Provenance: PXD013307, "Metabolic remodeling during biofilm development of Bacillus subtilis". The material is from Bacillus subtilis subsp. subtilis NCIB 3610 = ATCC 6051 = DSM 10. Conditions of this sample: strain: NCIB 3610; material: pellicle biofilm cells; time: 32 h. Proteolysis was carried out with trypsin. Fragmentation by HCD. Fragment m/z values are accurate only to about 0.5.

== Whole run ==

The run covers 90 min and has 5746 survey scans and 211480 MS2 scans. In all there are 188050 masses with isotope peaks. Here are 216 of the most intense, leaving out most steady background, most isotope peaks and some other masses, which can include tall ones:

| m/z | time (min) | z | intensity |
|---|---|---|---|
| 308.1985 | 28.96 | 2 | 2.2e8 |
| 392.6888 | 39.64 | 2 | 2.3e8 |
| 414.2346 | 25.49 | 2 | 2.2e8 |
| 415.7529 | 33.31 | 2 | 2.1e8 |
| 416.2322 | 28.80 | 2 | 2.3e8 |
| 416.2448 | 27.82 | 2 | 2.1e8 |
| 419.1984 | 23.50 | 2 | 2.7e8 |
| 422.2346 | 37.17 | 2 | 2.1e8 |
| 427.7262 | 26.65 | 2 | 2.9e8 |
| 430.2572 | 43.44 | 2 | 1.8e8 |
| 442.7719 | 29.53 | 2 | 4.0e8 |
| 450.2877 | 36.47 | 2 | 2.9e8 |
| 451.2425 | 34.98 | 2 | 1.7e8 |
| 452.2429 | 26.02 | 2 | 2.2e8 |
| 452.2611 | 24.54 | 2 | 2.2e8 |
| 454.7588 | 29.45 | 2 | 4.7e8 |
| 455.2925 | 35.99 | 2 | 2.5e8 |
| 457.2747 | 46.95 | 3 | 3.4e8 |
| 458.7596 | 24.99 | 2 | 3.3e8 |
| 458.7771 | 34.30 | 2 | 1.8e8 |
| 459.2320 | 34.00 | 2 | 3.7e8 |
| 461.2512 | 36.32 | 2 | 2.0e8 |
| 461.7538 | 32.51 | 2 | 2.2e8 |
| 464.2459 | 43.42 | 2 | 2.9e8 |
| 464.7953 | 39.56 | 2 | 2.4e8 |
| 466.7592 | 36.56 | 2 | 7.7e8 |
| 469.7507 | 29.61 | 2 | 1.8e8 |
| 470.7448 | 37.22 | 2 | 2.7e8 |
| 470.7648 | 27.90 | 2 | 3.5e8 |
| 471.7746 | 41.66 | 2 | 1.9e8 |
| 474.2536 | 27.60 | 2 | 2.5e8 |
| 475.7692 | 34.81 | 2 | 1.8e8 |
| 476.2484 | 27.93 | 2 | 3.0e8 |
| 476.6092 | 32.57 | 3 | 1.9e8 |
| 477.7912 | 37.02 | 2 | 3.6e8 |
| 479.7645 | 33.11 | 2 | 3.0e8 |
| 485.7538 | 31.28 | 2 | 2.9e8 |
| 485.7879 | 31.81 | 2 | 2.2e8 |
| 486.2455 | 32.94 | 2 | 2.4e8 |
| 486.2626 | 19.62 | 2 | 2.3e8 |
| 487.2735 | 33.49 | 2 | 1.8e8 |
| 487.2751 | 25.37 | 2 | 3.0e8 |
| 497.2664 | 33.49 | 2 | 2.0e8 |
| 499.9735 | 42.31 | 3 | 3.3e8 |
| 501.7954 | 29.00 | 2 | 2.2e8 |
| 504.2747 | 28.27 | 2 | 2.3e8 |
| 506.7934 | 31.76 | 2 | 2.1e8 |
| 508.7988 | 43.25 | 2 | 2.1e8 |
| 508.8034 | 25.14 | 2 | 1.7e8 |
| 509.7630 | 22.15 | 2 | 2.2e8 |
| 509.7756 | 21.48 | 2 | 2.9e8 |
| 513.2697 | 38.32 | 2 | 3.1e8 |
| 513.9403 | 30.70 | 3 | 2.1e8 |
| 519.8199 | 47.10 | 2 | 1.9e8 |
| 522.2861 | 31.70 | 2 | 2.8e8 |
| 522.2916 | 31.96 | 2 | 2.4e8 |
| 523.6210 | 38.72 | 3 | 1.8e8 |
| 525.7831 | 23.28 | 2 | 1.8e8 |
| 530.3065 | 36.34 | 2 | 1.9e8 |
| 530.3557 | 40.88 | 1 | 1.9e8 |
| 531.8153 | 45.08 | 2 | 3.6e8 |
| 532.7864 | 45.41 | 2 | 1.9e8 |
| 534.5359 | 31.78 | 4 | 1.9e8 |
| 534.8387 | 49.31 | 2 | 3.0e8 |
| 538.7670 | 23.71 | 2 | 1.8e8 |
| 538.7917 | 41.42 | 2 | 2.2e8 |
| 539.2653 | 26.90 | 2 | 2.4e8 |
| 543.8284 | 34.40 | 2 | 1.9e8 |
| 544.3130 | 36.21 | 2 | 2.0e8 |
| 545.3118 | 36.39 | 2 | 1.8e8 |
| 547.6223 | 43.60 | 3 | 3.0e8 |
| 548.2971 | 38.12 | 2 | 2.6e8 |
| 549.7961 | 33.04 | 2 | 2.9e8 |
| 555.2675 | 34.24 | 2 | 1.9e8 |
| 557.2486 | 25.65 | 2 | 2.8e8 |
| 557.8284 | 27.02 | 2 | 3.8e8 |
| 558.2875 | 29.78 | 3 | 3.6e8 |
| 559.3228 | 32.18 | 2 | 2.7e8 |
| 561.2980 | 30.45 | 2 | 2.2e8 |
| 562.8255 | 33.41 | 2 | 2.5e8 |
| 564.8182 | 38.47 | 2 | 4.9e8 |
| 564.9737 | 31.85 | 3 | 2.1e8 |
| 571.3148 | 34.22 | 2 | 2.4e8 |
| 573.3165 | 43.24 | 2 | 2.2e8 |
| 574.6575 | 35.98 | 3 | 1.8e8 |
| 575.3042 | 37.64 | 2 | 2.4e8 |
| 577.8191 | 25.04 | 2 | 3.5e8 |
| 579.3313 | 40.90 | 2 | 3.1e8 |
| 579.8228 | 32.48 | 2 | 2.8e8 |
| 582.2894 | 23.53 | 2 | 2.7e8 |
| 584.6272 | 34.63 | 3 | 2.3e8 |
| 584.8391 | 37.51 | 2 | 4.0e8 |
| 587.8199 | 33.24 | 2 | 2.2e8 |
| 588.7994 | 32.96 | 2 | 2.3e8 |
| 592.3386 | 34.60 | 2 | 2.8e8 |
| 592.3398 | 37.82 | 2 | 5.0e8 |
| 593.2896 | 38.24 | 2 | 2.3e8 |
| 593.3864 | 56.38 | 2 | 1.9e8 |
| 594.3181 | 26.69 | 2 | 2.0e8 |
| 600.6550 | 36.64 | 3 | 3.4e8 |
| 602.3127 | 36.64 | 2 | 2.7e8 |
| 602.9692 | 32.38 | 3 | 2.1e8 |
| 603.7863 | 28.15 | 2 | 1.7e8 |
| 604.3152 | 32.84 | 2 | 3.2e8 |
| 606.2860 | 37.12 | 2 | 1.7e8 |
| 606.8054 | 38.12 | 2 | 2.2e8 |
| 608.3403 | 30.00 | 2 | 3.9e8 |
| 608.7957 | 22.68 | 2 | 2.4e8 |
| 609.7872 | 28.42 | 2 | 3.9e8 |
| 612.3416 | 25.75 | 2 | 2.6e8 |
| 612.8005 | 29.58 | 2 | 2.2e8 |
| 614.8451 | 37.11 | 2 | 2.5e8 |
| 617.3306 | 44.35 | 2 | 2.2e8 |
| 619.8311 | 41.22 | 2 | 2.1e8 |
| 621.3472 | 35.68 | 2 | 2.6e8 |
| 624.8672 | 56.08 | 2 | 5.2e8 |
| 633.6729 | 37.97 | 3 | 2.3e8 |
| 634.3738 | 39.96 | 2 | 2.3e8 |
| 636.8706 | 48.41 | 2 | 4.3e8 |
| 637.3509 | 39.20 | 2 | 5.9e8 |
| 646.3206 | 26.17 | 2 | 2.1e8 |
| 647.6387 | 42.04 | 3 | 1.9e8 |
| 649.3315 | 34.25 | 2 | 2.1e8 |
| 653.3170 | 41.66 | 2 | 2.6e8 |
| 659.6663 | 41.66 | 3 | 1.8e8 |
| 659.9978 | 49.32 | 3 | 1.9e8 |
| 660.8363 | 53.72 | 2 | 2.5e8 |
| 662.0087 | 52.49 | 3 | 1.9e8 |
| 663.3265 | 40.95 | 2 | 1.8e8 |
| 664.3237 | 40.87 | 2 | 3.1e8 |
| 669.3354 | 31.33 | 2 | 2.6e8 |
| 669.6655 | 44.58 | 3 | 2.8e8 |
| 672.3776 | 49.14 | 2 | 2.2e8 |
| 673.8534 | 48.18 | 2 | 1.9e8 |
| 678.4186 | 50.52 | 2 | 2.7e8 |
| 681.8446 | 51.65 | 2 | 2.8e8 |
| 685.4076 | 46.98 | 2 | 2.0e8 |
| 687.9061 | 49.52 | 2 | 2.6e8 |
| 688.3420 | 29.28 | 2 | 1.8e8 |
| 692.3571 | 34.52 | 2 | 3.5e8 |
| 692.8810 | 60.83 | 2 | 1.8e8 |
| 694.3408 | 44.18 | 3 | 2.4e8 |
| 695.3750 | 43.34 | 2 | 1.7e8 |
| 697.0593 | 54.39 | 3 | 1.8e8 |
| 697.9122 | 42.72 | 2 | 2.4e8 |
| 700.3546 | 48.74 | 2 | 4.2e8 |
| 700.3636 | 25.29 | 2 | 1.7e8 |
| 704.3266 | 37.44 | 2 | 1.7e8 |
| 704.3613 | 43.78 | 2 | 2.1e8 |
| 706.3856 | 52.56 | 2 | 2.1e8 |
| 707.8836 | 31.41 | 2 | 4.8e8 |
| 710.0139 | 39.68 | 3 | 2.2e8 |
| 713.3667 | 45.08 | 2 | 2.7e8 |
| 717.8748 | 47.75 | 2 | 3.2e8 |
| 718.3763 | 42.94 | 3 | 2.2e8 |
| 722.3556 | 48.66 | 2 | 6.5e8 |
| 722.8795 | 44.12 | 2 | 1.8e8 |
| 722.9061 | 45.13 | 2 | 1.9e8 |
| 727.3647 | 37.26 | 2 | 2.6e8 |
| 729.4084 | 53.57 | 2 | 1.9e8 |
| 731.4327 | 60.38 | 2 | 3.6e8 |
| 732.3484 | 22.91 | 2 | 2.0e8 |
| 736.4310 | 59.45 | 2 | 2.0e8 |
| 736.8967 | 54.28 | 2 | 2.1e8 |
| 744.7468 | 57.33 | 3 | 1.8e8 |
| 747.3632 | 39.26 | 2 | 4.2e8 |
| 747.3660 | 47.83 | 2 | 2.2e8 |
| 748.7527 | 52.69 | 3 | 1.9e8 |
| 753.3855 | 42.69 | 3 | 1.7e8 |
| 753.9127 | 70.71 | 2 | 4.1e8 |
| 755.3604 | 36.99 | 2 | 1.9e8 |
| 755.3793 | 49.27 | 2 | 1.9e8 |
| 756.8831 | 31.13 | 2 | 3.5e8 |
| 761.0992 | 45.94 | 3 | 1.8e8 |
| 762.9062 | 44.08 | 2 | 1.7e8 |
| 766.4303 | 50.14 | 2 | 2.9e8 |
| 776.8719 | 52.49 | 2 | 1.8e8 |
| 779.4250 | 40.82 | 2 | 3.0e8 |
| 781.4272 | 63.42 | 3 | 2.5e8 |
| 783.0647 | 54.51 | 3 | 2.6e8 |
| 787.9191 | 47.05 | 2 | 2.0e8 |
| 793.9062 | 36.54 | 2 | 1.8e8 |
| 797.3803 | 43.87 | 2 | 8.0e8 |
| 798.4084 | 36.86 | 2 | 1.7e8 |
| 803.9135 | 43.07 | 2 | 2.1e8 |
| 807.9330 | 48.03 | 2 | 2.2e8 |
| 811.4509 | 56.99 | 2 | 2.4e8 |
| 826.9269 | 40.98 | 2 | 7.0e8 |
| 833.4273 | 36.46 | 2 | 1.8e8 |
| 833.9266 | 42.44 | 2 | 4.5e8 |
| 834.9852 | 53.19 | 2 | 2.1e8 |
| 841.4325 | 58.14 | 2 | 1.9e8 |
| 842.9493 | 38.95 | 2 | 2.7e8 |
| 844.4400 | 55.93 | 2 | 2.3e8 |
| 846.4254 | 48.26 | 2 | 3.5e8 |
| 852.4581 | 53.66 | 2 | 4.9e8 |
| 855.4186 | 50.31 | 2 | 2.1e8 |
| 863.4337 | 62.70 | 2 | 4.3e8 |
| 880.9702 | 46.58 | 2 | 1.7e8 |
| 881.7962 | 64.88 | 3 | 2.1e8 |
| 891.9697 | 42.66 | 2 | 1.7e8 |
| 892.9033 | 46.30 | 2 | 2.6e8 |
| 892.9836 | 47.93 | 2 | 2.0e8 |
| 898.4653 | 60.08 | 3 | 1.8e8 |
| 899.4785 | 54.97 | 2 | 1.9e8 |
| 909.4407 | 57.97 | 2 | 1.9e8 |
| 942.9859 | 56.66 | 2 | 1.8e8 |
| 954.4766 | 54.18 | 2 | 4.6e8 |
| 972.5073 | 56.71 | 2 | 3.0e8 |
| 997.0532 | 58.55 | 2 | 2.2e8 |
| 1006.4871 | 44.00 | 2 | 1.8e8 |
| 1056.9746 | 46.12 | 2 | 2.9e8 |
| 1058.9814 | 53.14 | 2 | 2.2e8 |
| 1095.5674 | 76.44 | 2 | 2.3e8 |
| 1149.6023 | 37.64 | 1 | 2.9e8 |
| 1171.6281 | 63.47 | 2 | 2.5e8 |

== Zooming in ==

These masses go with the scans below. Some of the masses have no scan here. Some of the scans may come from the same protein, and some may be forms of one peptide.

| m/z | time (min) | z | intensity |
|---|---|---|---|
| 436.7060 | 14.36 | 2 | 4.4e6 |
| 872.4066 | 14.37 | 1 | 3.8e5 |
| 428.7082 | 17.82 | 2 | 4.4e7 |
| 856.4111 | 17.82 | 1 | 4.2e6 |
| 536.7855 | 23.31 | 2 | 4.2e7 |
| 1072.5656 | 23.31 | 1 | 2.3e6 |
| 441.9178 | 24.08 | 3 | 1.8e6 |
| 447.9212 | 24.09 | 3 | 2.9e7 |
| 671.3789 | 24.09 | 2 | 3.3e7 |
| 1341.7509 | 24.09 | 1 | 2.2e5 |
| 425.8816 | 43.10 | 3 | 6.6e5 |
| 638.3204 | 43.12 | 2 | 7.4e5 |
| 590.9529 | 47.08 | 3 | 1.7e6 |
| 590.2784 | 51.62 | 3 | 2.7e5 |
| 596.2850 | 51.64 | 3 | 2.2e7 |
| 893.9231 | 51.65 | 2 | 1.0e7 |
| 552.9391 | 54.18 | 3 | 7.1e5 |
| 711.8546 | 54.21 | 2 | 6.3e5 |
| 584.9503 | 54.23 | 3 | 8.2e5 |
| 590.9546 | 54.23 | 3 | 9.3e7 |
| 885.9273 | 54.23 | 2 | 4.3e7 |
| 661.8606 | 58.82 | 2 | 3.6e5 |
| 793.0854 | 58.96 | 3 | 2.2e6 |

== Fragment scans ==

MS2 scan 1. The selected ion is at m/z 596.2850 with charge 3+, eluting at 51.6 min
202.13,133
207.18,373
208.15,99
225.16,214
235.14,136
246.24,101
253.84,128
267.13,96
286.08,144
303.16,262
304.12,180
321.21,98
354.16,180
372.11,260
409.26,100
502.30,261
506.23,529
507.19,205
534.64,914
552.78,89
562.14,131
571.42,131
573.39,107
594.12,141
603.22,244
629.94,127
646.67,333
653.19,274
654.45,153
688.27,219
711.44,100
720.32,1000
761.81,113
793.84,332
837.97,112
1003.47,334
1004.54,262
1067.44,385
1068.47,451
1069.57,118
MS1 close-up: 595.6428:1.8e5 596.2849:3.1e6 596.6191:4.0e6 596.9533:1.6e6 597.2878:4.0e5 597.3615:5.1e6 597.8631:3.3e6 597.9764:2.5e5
Assigned peaks:
* 202.13 = b3
* 253.84 = y4^2
* 321.21 = a4
* 409.26 = y3 or b8^2
* 506.23 = y4
* 507.19 = y4 isotope
* 534.64 = y9^2
* 603.22 = y10^2
* 646.67 = y11^2
* 653.19 = y5
* 720.32 = b7 or y12^2
* 793.84 = y13^2
* 1067.44 = y9
Best candidate: GGSFFSHPGLM(ox)FPSFR, probability 85%
Source protein: Uncharacterized protein YfmG (yfmG, O34722)

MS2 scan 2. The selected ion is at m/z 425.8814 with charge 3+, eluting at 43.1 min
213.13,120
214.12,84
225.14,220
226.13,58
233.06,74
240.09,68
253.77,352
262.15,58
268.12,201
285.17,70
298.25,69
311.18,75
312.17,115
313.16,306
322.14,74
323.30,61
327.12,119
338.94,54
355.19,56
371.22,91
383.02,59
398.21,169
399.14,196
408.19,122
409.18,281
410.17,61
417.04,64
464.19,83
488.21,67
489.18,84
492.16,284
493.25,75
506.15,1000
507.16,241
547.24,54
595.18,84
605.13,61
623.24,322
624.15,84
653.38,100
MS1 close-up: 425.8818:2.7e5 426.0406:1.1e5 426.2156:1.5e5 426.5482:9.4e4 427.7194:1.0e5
Relative to scan 1, the neutral mass is about 511.21 Da lighter. Recurring here: that scan's y4, y4^2 and y5.
Assigned peaks:
* 225.14 = b2
* 253.77 = y4^2
* 312.17 = b6^2
* 327.12 = y5^2
* 409.18 = y3
* 410.17 = y3 isotope
* 488.21 = y4-H2O
* 489.18 = y4-NH3
* 492.16 = b5
* 493.25 = b5 isotope
* 506.15 = y4
* 507.16 = y4 isotope
* 623.24 = b6
* 624.15 = b6 isotope
* 653.38 = y5
Best candidate: SHPGLMFPSFR, probability 99%
Source protein: Uncharacterized protein YfmG (yfmG, O34722)

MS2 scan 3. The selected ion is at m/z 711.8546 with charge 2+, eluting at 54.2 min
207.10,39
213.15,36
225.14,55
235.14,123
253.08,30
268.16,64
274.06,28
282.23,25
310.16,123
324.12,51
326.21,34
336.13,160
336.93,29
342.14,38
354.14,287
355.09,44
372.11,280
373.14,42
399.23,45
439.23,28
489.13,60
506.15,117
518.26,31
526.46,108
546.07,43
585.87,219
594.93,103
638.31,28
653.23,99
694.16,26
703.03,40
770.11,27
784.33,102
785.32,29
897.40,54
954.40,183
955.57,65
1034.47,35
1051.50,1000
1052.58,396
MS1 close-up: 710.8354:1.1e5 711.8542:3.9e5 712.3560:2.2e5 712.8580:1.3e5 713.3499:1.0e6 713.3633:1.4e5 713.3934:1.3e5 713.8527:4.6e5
Relative to scan 2, this peptide measures about 147.07 Da heavier. The peaks in common include that scan's y4 and y5. Shifted by that mass: scan 2's b2 to 372.11 (b3 here).
Assigned peaks:
* 207.10 = a2
* 235.14 = b2
* 354.14 = b3-H2O
* 372.11 = b3
* 373.14 = b3 isotope
* 489.13 = y4-NH3
* 506.15 = y4
* 526.46 = y9^2
* 585.87 = y10-H2O^2
* 594.93 = y10^2
* 638.31 = y11^2
* 653.23 = y5
* 784.33 = y6
* 785.32 = y6 isotope
* 897.40 = y7
* 954.40 = y8
* 955.57 = y8 isotope
* 1034.47 = y9-NH3
* 1051.50 = y9
* 1052.58 = y9 isotope
Best candidate: FSHPGLMFPSFR, probability 99%
Source protein: Uncharacterized protein YfmG (yfmG, O34722)

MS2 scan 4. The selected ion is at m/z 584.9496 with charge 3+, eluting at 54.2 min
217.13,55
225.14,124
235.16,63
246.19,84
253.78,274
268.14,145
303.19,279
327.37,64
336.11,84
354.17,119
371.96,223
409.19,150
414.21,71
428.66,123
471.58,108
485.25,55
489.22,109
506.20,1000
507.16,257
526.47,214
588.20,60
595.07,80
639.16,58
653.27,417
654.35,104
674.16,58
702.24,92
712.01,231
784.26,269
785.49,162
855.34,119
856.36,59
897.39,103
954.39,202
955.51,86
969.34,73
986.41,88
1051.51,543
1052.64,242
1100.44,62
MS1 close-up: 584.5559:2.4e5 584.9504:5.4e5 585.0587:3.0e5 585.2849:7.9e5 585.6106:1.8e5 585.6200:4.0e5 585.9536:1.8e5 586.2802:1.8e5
Relative to scan 1, the neutral mass is about 34.01 Da lighter. Shared peaks include that scan's y4, y4^2 and y5.
Assigned peaks:
* 253.78 = y4^2
* 327.37 = y5^2
* 409.19 = y3
* 428.66 = b9^2
* 485.25 = b10^2
* 489.22 = y4-NH3
* 506.20 = y4
* 507.16 = y4 isotope
* 526.47 = y9^2
* 595.07 = y10^2
* 653.27 = y5
* 654.35 = y5 isotope
* 674.16 = a7
* 702.24 = b7
* 712.01 = y12^2
* 784.26 = y6
* 856.36 = b9
* 897.39 = y7
* 954.39 = y8
* 955.51 = y8 isotope
* 969.34 = b10
* 1051.51 = y9
* 1052.64 = y9 isotope
* 1100.44 = b11
Best candidate: GGS(-h2o)FFSHPGLMFPSFR, probability 85%
Source protein: Uncharacterized protein YfmG (yfmG, O34722)

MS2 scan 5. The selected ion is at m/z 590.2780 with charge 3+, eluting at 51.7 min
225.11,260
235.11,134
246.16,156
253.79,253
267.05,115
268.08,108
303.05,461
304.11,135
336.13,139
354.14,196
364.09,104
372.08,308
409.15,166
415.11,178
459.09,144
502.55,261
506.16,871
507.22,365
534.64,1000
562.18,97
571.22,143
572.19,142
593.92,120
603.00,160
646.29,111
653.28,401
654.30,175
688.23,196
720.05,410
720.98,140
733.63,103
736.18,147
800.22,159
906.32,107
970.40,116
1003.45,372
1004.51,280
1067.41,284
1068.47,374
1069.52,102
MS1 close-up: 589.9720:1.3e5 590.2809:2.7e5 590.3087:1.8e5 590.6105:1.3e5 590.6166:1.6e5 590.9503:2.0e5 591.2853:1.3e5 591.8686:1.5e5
Compared with scan 4, the neutral mass is about 15.99 Da heavier. The peaks in common include scan 4's y3, y4, y4^2 and y5. Moved by the same mass, divided by the ion's charge: scan 4's y6 to 800.22, y8 to 970.40, y9 to 1067.41, y9^2 to 534.64, y10^2 to 603.00.
Assigned peaks:
* 253.79 = y4^2
* 303.05 = a4
* 409.15 = y3
* 506.16 = y4
* 507.22 = y4 isotope
* 534.64 = y9^2
* 571.22 = y15^3
* 593.92 = y10-H2O^2
* 603.00 = y10^2
* 646.29 = y11^2
* 653.28 = y5
* 654.30 = y5 isotope
* 720.05 = y12^2
* 800.22 = y6
* 970.40 = y8
* 1067.41 = y9
Best candidate: GGS(-h2o)FFSHPGLM(ox)FPSFR, probability 85%
Source protein: Uncharacterized protein YfmG (yfmG, O34722)

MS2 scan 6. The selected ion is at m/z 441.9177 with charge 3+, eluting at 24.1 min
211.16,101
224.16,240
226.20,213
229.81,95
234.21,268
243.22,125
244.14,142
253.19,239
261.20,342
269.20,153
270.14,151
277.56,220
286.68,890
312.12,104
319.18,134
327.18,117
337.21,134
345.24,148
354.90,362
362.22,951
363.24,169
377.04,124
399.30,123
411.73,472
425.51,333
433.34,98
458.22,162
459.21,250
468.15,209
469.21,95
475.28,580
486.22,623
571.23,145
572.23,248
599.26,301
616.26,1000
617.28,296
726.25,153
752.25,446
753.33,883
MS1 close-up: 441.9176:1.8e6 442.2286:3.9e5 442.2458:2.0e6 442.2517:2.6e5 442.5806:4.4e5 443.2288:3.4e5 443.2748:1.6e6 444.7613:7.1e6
Assigned peaks: no ion series assigned
Best candidate: no confident match

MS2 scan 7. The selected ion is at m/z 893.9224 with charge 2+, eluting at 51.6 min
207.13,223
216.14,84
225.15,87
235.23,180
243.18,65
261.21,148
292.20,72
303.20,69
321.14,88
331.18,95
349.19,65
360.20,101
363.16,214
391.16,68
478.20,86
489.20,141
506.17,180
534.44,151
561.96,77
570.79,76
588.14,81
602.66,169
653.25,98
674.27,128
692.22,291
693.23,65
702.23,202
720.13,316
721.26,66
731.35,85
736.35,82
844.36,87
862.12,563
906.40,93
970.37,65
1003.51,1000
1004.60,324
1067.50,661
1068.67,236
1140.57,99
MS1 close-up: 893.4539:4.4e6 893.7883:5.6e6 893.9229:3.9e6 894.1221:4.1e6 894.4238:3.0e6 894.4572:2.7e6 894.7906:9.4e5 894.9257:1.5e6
The same neutral mass as scan 1, at another charge and at about the same time. Shared peaks include that scan's y4, y5, y9 and y9^2.
Assigned peaks:
* 321.14 = a4
* 331.18 = b4-H2O
* 349.19 = b4
* 391.16 = y3-H2O
* 478.20 = b5-H2O
* 489.20 = y4-NH3
* 506.17 = y4
* 534.44 = y9^2
* 602.66 = y10^2
* 653.25 = y5
* 692.22 = a7
* 702.23 = b7-H2O
* 720.13 = b7
* 721.26 = b7 isotope
* 970.37 = y8
* 1067.50 = y9
* 1068.67 = y9 isotope
Best candidate: GGSFFSHPGLM(ox)FPSFR, probability 90%
Source protein: Uncharacterized protein YfmG (yfmG, O34722)

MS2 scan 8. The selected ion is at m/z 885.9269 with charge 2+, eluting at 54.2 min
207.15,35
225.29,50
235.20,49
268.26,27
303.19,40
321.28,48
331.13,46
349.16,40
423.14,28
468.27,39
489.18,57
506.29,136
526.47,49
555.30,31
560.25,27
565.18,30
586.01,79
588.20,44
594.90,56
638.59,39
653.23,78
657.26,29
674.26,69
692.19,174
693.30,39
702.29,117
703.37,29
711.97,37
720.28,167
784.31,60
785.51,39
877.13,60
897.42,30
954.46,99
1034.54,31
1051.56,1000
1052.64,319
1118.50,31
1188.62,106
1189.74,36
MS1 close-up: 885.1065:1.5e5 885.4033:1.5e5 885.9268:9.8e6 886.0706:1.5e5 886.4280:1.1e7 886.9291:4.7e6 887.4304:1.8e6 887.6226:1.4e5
Relative to scan 7, this peptide measures about 15.99 Da lighter. Shared peaks include that scan's b4, b7, y4 and y5. Moved by the same mass, divided by the ion's charge: scan 7's y8 to 954.46, y9 to 1051.56, y9^2 to 526.47, y10^2 to 594.90.
Assigned peaks:
* 321.28 = a4
* 331.13 = b4-H2O
* 349.16 = b4
* 468.27 = a5
* 489.18 = y4-NH3
* 506.29 = y4
* 526.47 = y9^2
* 555.30 = a6
* 565.18 = b6-H2O
* 594.90 = y10^2
* 653.23 = y5
* 692.19 = a7
* 702.29 = b7-H2O
* 703.37 = b7-H2O isotope
* 711.97 = y12^2
* 720.28 = b7
* 784.31 = y6
* 897.42 = y7
* 954.46 = y8
* 1034.54 = y9-NH3
* 1051.56 = y9
* 1052.64 = y9 isotope
* 1118.50 = b11
* 1188.62 = y10
* 1189.74 = y10 isotope
Best candidate: GGSFFSHPGLMFPSFR, probability 99%
Source protein: Uncharacterized protein YfmG (yfmG, O34722)

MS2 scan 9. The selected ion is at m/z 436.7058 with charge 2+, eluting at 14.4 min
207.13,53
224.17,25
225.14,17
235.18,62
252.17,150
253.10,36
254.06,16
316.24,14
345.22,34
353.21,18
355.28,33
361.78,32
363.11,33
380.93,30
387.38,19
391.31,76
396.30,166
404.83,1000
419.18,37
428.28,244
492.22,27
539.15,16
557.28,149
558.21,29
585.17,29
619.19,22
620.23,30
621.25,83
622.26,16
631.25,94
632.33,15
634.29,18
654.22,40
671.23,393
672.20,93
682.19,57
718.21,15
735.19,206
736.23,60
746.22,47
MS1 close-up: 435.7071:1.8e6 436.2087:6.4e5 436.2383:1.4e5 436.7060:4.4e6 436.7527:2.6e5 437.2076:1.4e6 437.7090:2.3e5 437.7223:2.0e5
Assigned peaks:
* 224.17 = a2
* 235.18 = b2-NH3
* 252.17 = b2
* 345.22 = y3
* 363.11 = b3-H2O
* 380.93 = b3
* 492.22 = y4
* 585.17 = b5
* 621.25 = y5
* 622.26 = y5 isotope
* 735.19 = y6
* 736.23 = y6 isotope
Best candidate: HNEM(ox)GIR, probability 99%
Source protein: Uncharacterized protein YfmG (yfmG, O34722)

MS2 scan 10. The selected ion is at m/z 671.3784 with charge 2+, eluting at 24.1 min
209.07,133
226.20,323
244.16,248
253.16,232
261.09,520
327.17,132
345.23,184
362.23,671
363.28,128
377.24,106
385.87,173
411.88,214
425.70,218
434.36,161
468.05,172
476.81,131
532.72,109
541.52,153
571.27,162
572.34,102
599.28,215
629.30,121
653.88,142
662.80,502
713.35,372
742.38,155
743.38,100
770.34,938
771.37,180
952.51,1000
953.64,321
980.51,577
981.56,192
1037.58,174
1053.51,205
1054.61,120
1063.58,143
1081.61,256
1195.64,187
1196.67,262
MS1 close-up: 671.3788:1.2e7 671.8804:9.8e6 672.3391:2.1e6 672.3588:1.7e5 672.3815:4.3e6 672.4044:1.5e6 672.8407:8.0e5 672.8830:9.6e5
Assigned peaks:
* 244.16 = y2-NH3
* 253.16 = b2-NH3
* 261.09 = y2
* 345.23 = y3-NH3
* 362.23 = y3
* 363.28 = y3 isotope
* 385.87 = b7^2
* 434.36 = b8^2
* 571.27 = a5
* 572.34 = y5
* 599.28 = b5
* 629.30 = y6
* 662.80 = p-H2O^2
* 713.35 = b6
* 742.38 = a7
* 743.38 = y7
* 770.34 = b7
* 771.37 = b7 isotope
* 980.51 = b9
* 981.56 = b9 isotope
* 1063.58 = b10-H2O
* 1081.61 = b10
* 1195.64 = b11
Best candidate: IRESINGPITNK, probability 99%
Source protein: Uncharacterized protein YfmG (yfmG, O34722)

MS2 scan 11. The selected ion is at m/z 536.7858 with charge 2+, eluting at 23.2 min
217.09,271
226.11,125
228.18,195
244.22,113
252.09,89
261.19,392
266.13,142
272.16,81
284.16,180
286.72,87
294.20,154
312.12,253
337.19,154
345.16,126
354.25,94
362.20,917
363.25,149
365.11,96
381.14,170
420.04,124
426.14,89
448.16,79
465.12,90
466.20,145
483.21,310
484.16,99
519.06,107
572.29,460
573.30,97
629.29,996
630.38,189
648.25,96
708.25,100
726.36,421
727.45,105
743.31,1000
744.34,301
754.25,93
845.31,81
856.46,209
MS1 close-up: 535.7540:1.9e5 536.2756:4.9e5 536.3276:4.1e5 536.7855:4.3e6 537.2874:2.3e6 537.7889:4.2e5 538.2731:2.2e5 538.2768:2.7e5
Against scan 10, the neutral mass is about 269.19 Da lighter. Shared peaks include scan 10's y2, y3, y5, y6 and y7.
Assigned peaks:
* 217.09 = b2
* 261.19 = y2
* 286.72 = y5^2
* 312.12 = b3-H2O
* 345.16 = y3-NH3
* 362.20 = y3
* 363.25 = y3 isotope
* 426.14 = b4-H2O
* 483.21 = b5-H2O
* 572.29 = y5
* 573.30 = y5 isotope
* 629.29 = y6
* 630.38 = y6 isotope
* 726.36 = y7-NH3
* 727.45 = y7-NH3 isotope
* 743.31 = y7
* 744.34 = y7 isotope
* 856.46 = y8
Best candidate: ESINGPITNK, probability 99%
Source protein: Uncharacterized protein YfmG (yfmG, O34722)

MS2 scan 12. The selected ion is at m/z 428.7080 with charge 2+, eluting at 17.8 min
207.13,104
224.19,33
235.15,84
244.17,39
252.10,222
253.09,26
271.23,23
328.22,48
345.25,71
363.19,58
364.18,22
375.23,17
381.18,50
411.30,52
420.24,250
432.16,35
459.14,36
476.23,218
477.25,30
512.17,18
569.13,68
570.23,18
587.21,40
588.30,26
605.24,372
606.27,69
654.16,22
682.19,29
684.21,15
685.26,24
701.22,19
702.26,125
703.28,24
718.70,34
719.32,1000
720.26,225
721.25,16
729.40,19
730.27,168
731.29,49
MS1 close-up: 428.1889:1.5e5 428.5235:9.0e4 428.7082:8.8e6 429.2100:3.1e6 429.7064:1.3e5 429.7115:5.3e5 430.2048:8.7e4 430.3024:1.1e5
Compared with scan 9, the neutral mass is about 16.00 Da lighter. The peaks in common include scan 9's b2, b3 and y3. Shifted by that mass: that scan's b5 to 569.13, y4 to 476.23, y5 to 605.24, y6 to 719.32.
Assigned peaks:
* 224.19 = a2
* 235.15 = b2-NH3
* 252.10 = b2
* 271.23 = y2-NH3
* 328.22 = y3-NH3
* 345.25 = y3
* 363.19 = b3-H2O
* 381.18 = b3
* 459.14 = y4-NH3
* 476.23 = y4
* 477.25 = y4 isotope
* 512.17 = b4
* 569.13 = b5
* 570.23 = b5 isotope
* 587.21 = y5-H2O
* 605.24 = y5
* 606.27 = y5 isotope
* 682.19 = b6
* 702.26 = y6-NH3
* 703.28 = y6-NH3 isotope
* 719.32 = y6
* 720.26 = y6 isotope
Best candidate: HNEMGIR, probability 99%
Source protein: Uncharacterized protein YfmG (yfmG, O34722)

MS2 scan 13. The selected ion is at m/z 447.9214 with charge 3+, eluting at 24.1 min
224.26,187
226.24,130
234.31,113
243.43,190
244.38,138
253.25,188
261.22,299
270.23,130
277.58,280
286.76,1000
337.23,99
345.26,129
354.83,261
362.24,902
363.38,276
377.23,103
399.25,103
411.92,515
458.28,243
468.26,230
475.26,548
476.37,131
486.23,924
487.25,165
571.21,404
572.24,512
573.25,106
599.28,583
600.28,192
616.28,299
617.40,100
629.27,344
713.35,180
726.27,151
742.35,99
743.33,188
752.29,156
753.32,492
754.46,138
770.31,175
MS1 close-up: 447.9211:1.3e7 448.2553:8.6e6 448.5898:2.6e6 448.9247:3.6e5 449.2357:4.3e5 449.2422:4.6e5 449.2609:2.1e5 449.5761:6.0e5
Same neutral mass as scan 10, in a different charge state and at about the same time. The peaks in common include scan 10's b5, b6, b7, y2, y3, y5, y6 and y7.
Assigned peaks:
* 261.22 = y2
* 270.23 = b2
* 286.76 = y5^2
* 362.24 = y3
* 363.38 = y3 isotope
* 399.25 = b3
* 475.26 = y4
* 476.37 = y4 isotope
* 486.23 = b4
* 487.25 = b4 isotope
* 572.24 = y5
* 573.25 = y5 isotope
* 599.28 = b5
* 600.28 = b5 isotope
* 629.27 = y6
* 713.35 = b6
* 726.27 = y7-NH3
* 743.33 = y7
* 770.31 = b7
Best candidate: IRESINGPITNK, probability 99%
Source protein: Uncharacterized protein YfmG (yfmG, O34722)

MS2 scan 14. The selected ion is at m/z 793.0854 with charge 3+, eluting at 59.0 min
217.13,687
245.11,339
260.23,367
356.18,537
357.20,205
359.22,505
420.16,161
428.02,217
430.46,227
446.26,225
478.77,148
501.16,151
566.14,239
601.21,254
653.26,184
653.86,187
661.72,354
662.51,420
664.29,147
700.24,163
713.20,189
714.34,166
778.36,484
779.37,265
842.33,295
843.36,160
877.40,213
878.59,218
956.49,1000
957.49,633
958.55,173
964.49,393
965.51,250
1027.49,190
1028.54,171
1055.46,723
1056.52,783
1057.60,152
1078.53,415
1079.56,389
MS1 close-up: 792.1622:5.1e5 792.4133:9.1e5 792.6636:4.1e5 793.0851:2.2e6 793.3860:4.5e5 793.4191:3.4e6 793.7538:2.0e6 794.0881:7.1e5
Assigned peaks:
* 260.23 = y2
* 356.18 = b3
* 359.22 = y3
* 478.77 = b8^2
* 566.14 = b5
* 661.72 = y12^2
* 664.29 = y6
* 713.20 = b6
* 778.36 = y7
* 779.37 = y7 isotope
* 842.33 = b7
* 843.36 = b7 isotope
* 877.40 = y8
* 956.49 = b8
* 957.49 = b8 isotope
* 964.49 = y9
* 965.51 = y9 isotope
* 1027.49 = a9
* 1055.46 = b9
* 1078.53 = y10
Best candidate: AFHPIFENVPFNSVNSFAVLK, probability 99%
Source protein: Uncharacterized protein YfmG (yfmG, O34722)

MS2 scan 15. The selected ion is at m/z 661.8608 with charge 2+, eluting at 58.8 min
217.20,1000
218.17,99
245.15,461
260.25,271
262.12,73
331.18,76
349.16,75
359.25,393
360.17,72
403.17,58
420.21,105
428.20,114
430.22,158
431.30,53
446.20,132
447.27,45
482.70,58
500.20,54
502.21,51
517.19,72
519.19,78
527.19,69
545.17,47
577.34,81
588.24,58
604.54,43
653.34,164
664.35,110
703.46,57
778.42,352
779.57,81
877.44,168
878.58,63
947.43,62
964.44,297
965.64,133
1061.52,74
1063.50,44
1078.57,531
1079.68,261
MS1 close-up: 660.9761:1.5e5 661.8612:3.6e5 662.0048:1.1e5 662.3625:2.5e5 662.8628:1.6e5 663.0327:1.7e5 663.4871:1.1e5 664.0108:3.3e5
Against scan 14, this peptide measures about 1054.53 Da lighter. Shared peaks include scan 14's y2, y3, y6, y7, y8 and y10.
Assigned peaks:
* 217.20 = a2
* 245.15 = b2
* 260.25 = y2
* 331.18 = a3
* 359.25 = y3
* 360.17 = y3 isotope
* 428.20 = b4-H2O
* 430.22 = y4
* 431.30 = y4 isotope
* 446.20 = b4
* 447.27 = b4 isotope
* 517.19 = a5
* 527.19 = b5-H2O
* 545.17 = b5
* 577.34 = y5
* 664.35 = y6
* 778.42 = y7
* 779.57 = y7 isotope
* 877.44 = y8
* 878.58 = y8 isotope
* 964.44 = b9 or y9
* 1061.52 = y10-NH3
* 1063.50 = b10
* 1078.57 = y10
* 1079.68 = y10 isotope
Best candidate: PFNSVNSFAVLK, probability 99%
Source protein: Uncharacterized protein YfmG (yfmG, O34722)

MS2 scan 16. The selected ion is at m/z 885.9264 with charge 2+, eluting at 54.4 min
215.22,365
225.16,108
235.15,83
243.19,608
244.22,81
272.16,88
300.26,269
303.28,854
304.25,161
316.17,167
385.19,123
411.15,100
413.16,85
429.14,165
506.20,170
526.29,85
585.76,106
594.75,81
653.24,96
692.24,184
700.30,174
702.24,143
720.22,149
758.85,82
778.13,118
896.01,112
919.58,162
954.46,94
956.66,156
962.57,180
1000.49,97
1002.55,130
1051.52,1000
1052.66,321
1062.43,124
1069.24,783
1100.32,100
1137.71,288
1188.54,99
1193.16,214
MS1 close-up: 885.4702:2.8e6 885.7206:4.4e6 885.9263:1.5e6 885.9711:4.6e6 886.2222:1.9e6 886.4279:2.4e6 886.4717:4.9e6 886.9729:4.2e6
Same precursor as scan 8 and at about the same time. Shared peaks include scan 8's b7, y4, y5, y8, y9, y9^2, y10 and y10^2.
Assigned peaks:
* 506.20 = y4
* 526.29 = y9^2
* 594.75 = y10^2
* 653.24 = y5
* 692.24 = a7
* 702.24 = b7-H2O
* 720.22 = b7
* 954.46 = y8
* 1051.52 = y9
* 1052.66 = y9 isotope
* 1100.32 = b11-H2O
* 1188.54 = y10
Best candidate: GGSFFSHPGLMFPSFR, probability 90%
Source protein: Uncharacterized protein YfmG (yfmG, O34722)

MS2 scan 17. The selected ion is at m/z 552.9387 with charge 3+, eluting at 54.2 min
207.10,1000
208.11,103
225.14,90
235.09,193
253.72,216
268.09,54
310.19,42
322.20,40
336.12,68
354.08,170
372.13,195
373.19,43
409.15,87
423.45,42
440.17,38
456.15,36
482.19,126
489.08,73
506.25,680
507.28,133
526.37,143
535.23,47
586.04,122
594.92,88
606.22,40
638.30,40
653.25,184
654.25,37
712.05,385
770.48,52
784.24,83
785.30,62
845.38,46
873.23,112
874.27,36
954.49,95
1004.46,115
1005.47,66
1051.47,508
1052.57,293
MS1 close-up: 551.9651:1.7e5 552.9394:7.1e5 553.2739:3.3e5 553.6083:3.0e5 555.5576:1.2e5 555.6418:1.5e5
Against scan 16, the neutral mass is about 114.04 Da lighter. The peaks in common include that scan's y4, y5, y8, y9, y9^2 and y10^2. Shifted by that mass: that scan's b7 to 606.22 (b5 here).
Assigned peaks:
* 207.10 = a2
* 235.09 = b2
* 253.72 = y4^2
* 322.20 = y2
* 354.08 = a3
* 372.13 = b7-H2O^2 or b7-NH3^2
* 409.15 = y3
* 440.17 = y7-H2O^2
* 506.25 = y4
* 507.28 = y4 isotope
* 526.37 = y9^2
* 594.92 = y10^2
* 606.22 = b5
* 638.30 = y11^2
* 653.25 = y5
* 654.25 = y5 isotope
* 712.05 = y12^2
* 784.24 = y6
* 873.23 = b8
* 874.27 = b8 isotope
* 954.49 = y8
* 1004.46 = b9
* 1005.47 = b9 isotope
* 1051.47 = y9
* 1052.57 = y9 isotope
Best candidate: SFFSHPGLMFPSFR, probability 99%
Source protein: Uncharacterized protein YfmG (yfmG, O34722)

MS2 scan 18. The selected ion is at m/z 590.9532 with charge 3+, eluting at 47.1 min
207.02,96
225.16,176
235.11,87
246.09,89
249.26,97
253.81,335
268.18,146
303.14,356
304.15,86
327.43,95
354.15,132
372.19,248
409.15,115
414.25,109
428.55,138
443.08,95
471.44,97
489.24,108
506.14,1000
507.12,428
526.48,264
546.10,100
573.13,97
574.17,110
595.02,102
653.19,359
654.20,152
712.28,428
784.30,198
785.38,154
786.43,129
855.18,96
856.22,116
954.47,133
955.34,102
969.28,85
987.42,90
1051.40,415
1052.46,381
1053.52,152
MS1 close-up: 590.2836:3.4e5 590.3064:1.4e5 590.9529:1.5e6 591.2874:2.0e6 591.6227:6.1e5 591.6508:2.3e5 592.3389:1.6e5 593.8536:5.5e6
Same neutral mass as scan 16, in a different charge state, but 7 min earlier. Recurring here: scan 16's y4, y5, y8, y9, y9^2 and y10^2.
Assigned peaks:
* 253.81 = y4^2
* 409.15 = y3
* 428.55 = b9-H2O^2
* 489.24 = y4-NH3
* 506.14 = y4
* 507.12 = y4 isotope
* 526.48 = y9^2
* 595.02 = y10^2
* 653.19 = y5
* 654.20 = y5 isotope
* 712.28 = y12^2
* 784.30 = y6
* 954.47 = y8
* 955.34 = y8 isotope
* 987.42 = b10
* 1051.40 = y9
Best candidate: GGSFFSHPGLMFPSFR, probability 99%
Source protein: Uncharacterized protein YfmG (yfmG, O34722)

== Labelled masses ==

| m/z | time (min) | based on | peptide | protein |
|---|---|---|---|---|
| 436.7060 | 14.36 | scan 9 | HNEM(ox)GIR | yfmG |
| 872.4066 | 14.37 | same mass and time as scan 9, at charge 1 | HNEM(ox)GIR | yfmG |
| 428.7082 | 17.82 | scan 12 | HNEMGIR | yfmG |
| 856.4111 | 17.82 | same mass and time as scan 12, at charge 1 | HNEMGIR | yfmG |
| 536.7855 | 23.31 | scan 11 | ESINGPITNK | yfmG |
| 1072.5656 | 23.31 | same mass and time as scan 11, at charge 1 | ESINGPITNK | yfmG |
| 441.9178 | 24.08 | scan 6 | unknown | - |
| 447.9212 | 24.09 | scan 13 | IRESINGPITNK | yfmG |
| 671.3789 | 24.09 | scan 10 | IRESINGPITNK | yfmG |
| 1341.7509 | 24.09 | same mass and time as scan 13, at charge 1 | IRESINGPITNK | yfmG |
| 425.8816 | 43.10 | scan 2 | SHPGLMFPSFR | yfmG |
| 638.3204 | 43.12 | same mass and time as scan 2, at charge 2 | SHPGLMFPSFR | yfmG |
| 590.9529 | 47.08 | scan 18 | GGSFFSHPGLMFPSFR | yfmG |
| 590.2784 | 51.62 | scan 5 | GGS(-h2o)FFSHPGLM(ox)FPSFR | yfmG |
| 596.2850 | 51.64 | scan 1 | GGSFFSHPGLM(ox)FPSFR | yfmG |
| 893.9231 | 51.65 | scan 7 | GGSFFSHPGLM(ox)FPSFR | yfmG |
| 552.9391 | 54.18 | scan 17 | SFFSHPGLMFPSFR | yfmG |
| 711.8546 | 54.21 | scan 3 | FSHPGLMFPSFR | yfmG |
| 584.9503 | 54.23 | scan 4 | GGS(-h2o)FFSHPGLMFPSFR | yfmG |
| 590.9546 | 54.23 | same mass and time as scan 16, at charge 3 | GGSFFSHPGLMFPSFR | yfmG |
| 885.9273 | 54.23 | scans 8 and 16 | GGSFFSHPGLMFPSFR | yfmG |
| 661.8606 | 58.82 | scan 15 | PFNSVNSFAVLK | yfmG |
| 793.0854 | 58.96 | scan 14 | AFHPIFENVPFNSVNSFAVLK | yfmG |

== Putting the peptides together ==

- Scans 1, 2, 3, 4, 5, 7, 8, 9, 10, 11, 12, 13, 14, 15, 16, 17 and 18: 9 peptides of Uncharacterized protein YfmG (yfmG, O34722). These scans cover residues 412-448, 457-463 and 473-484 of its 487 residues.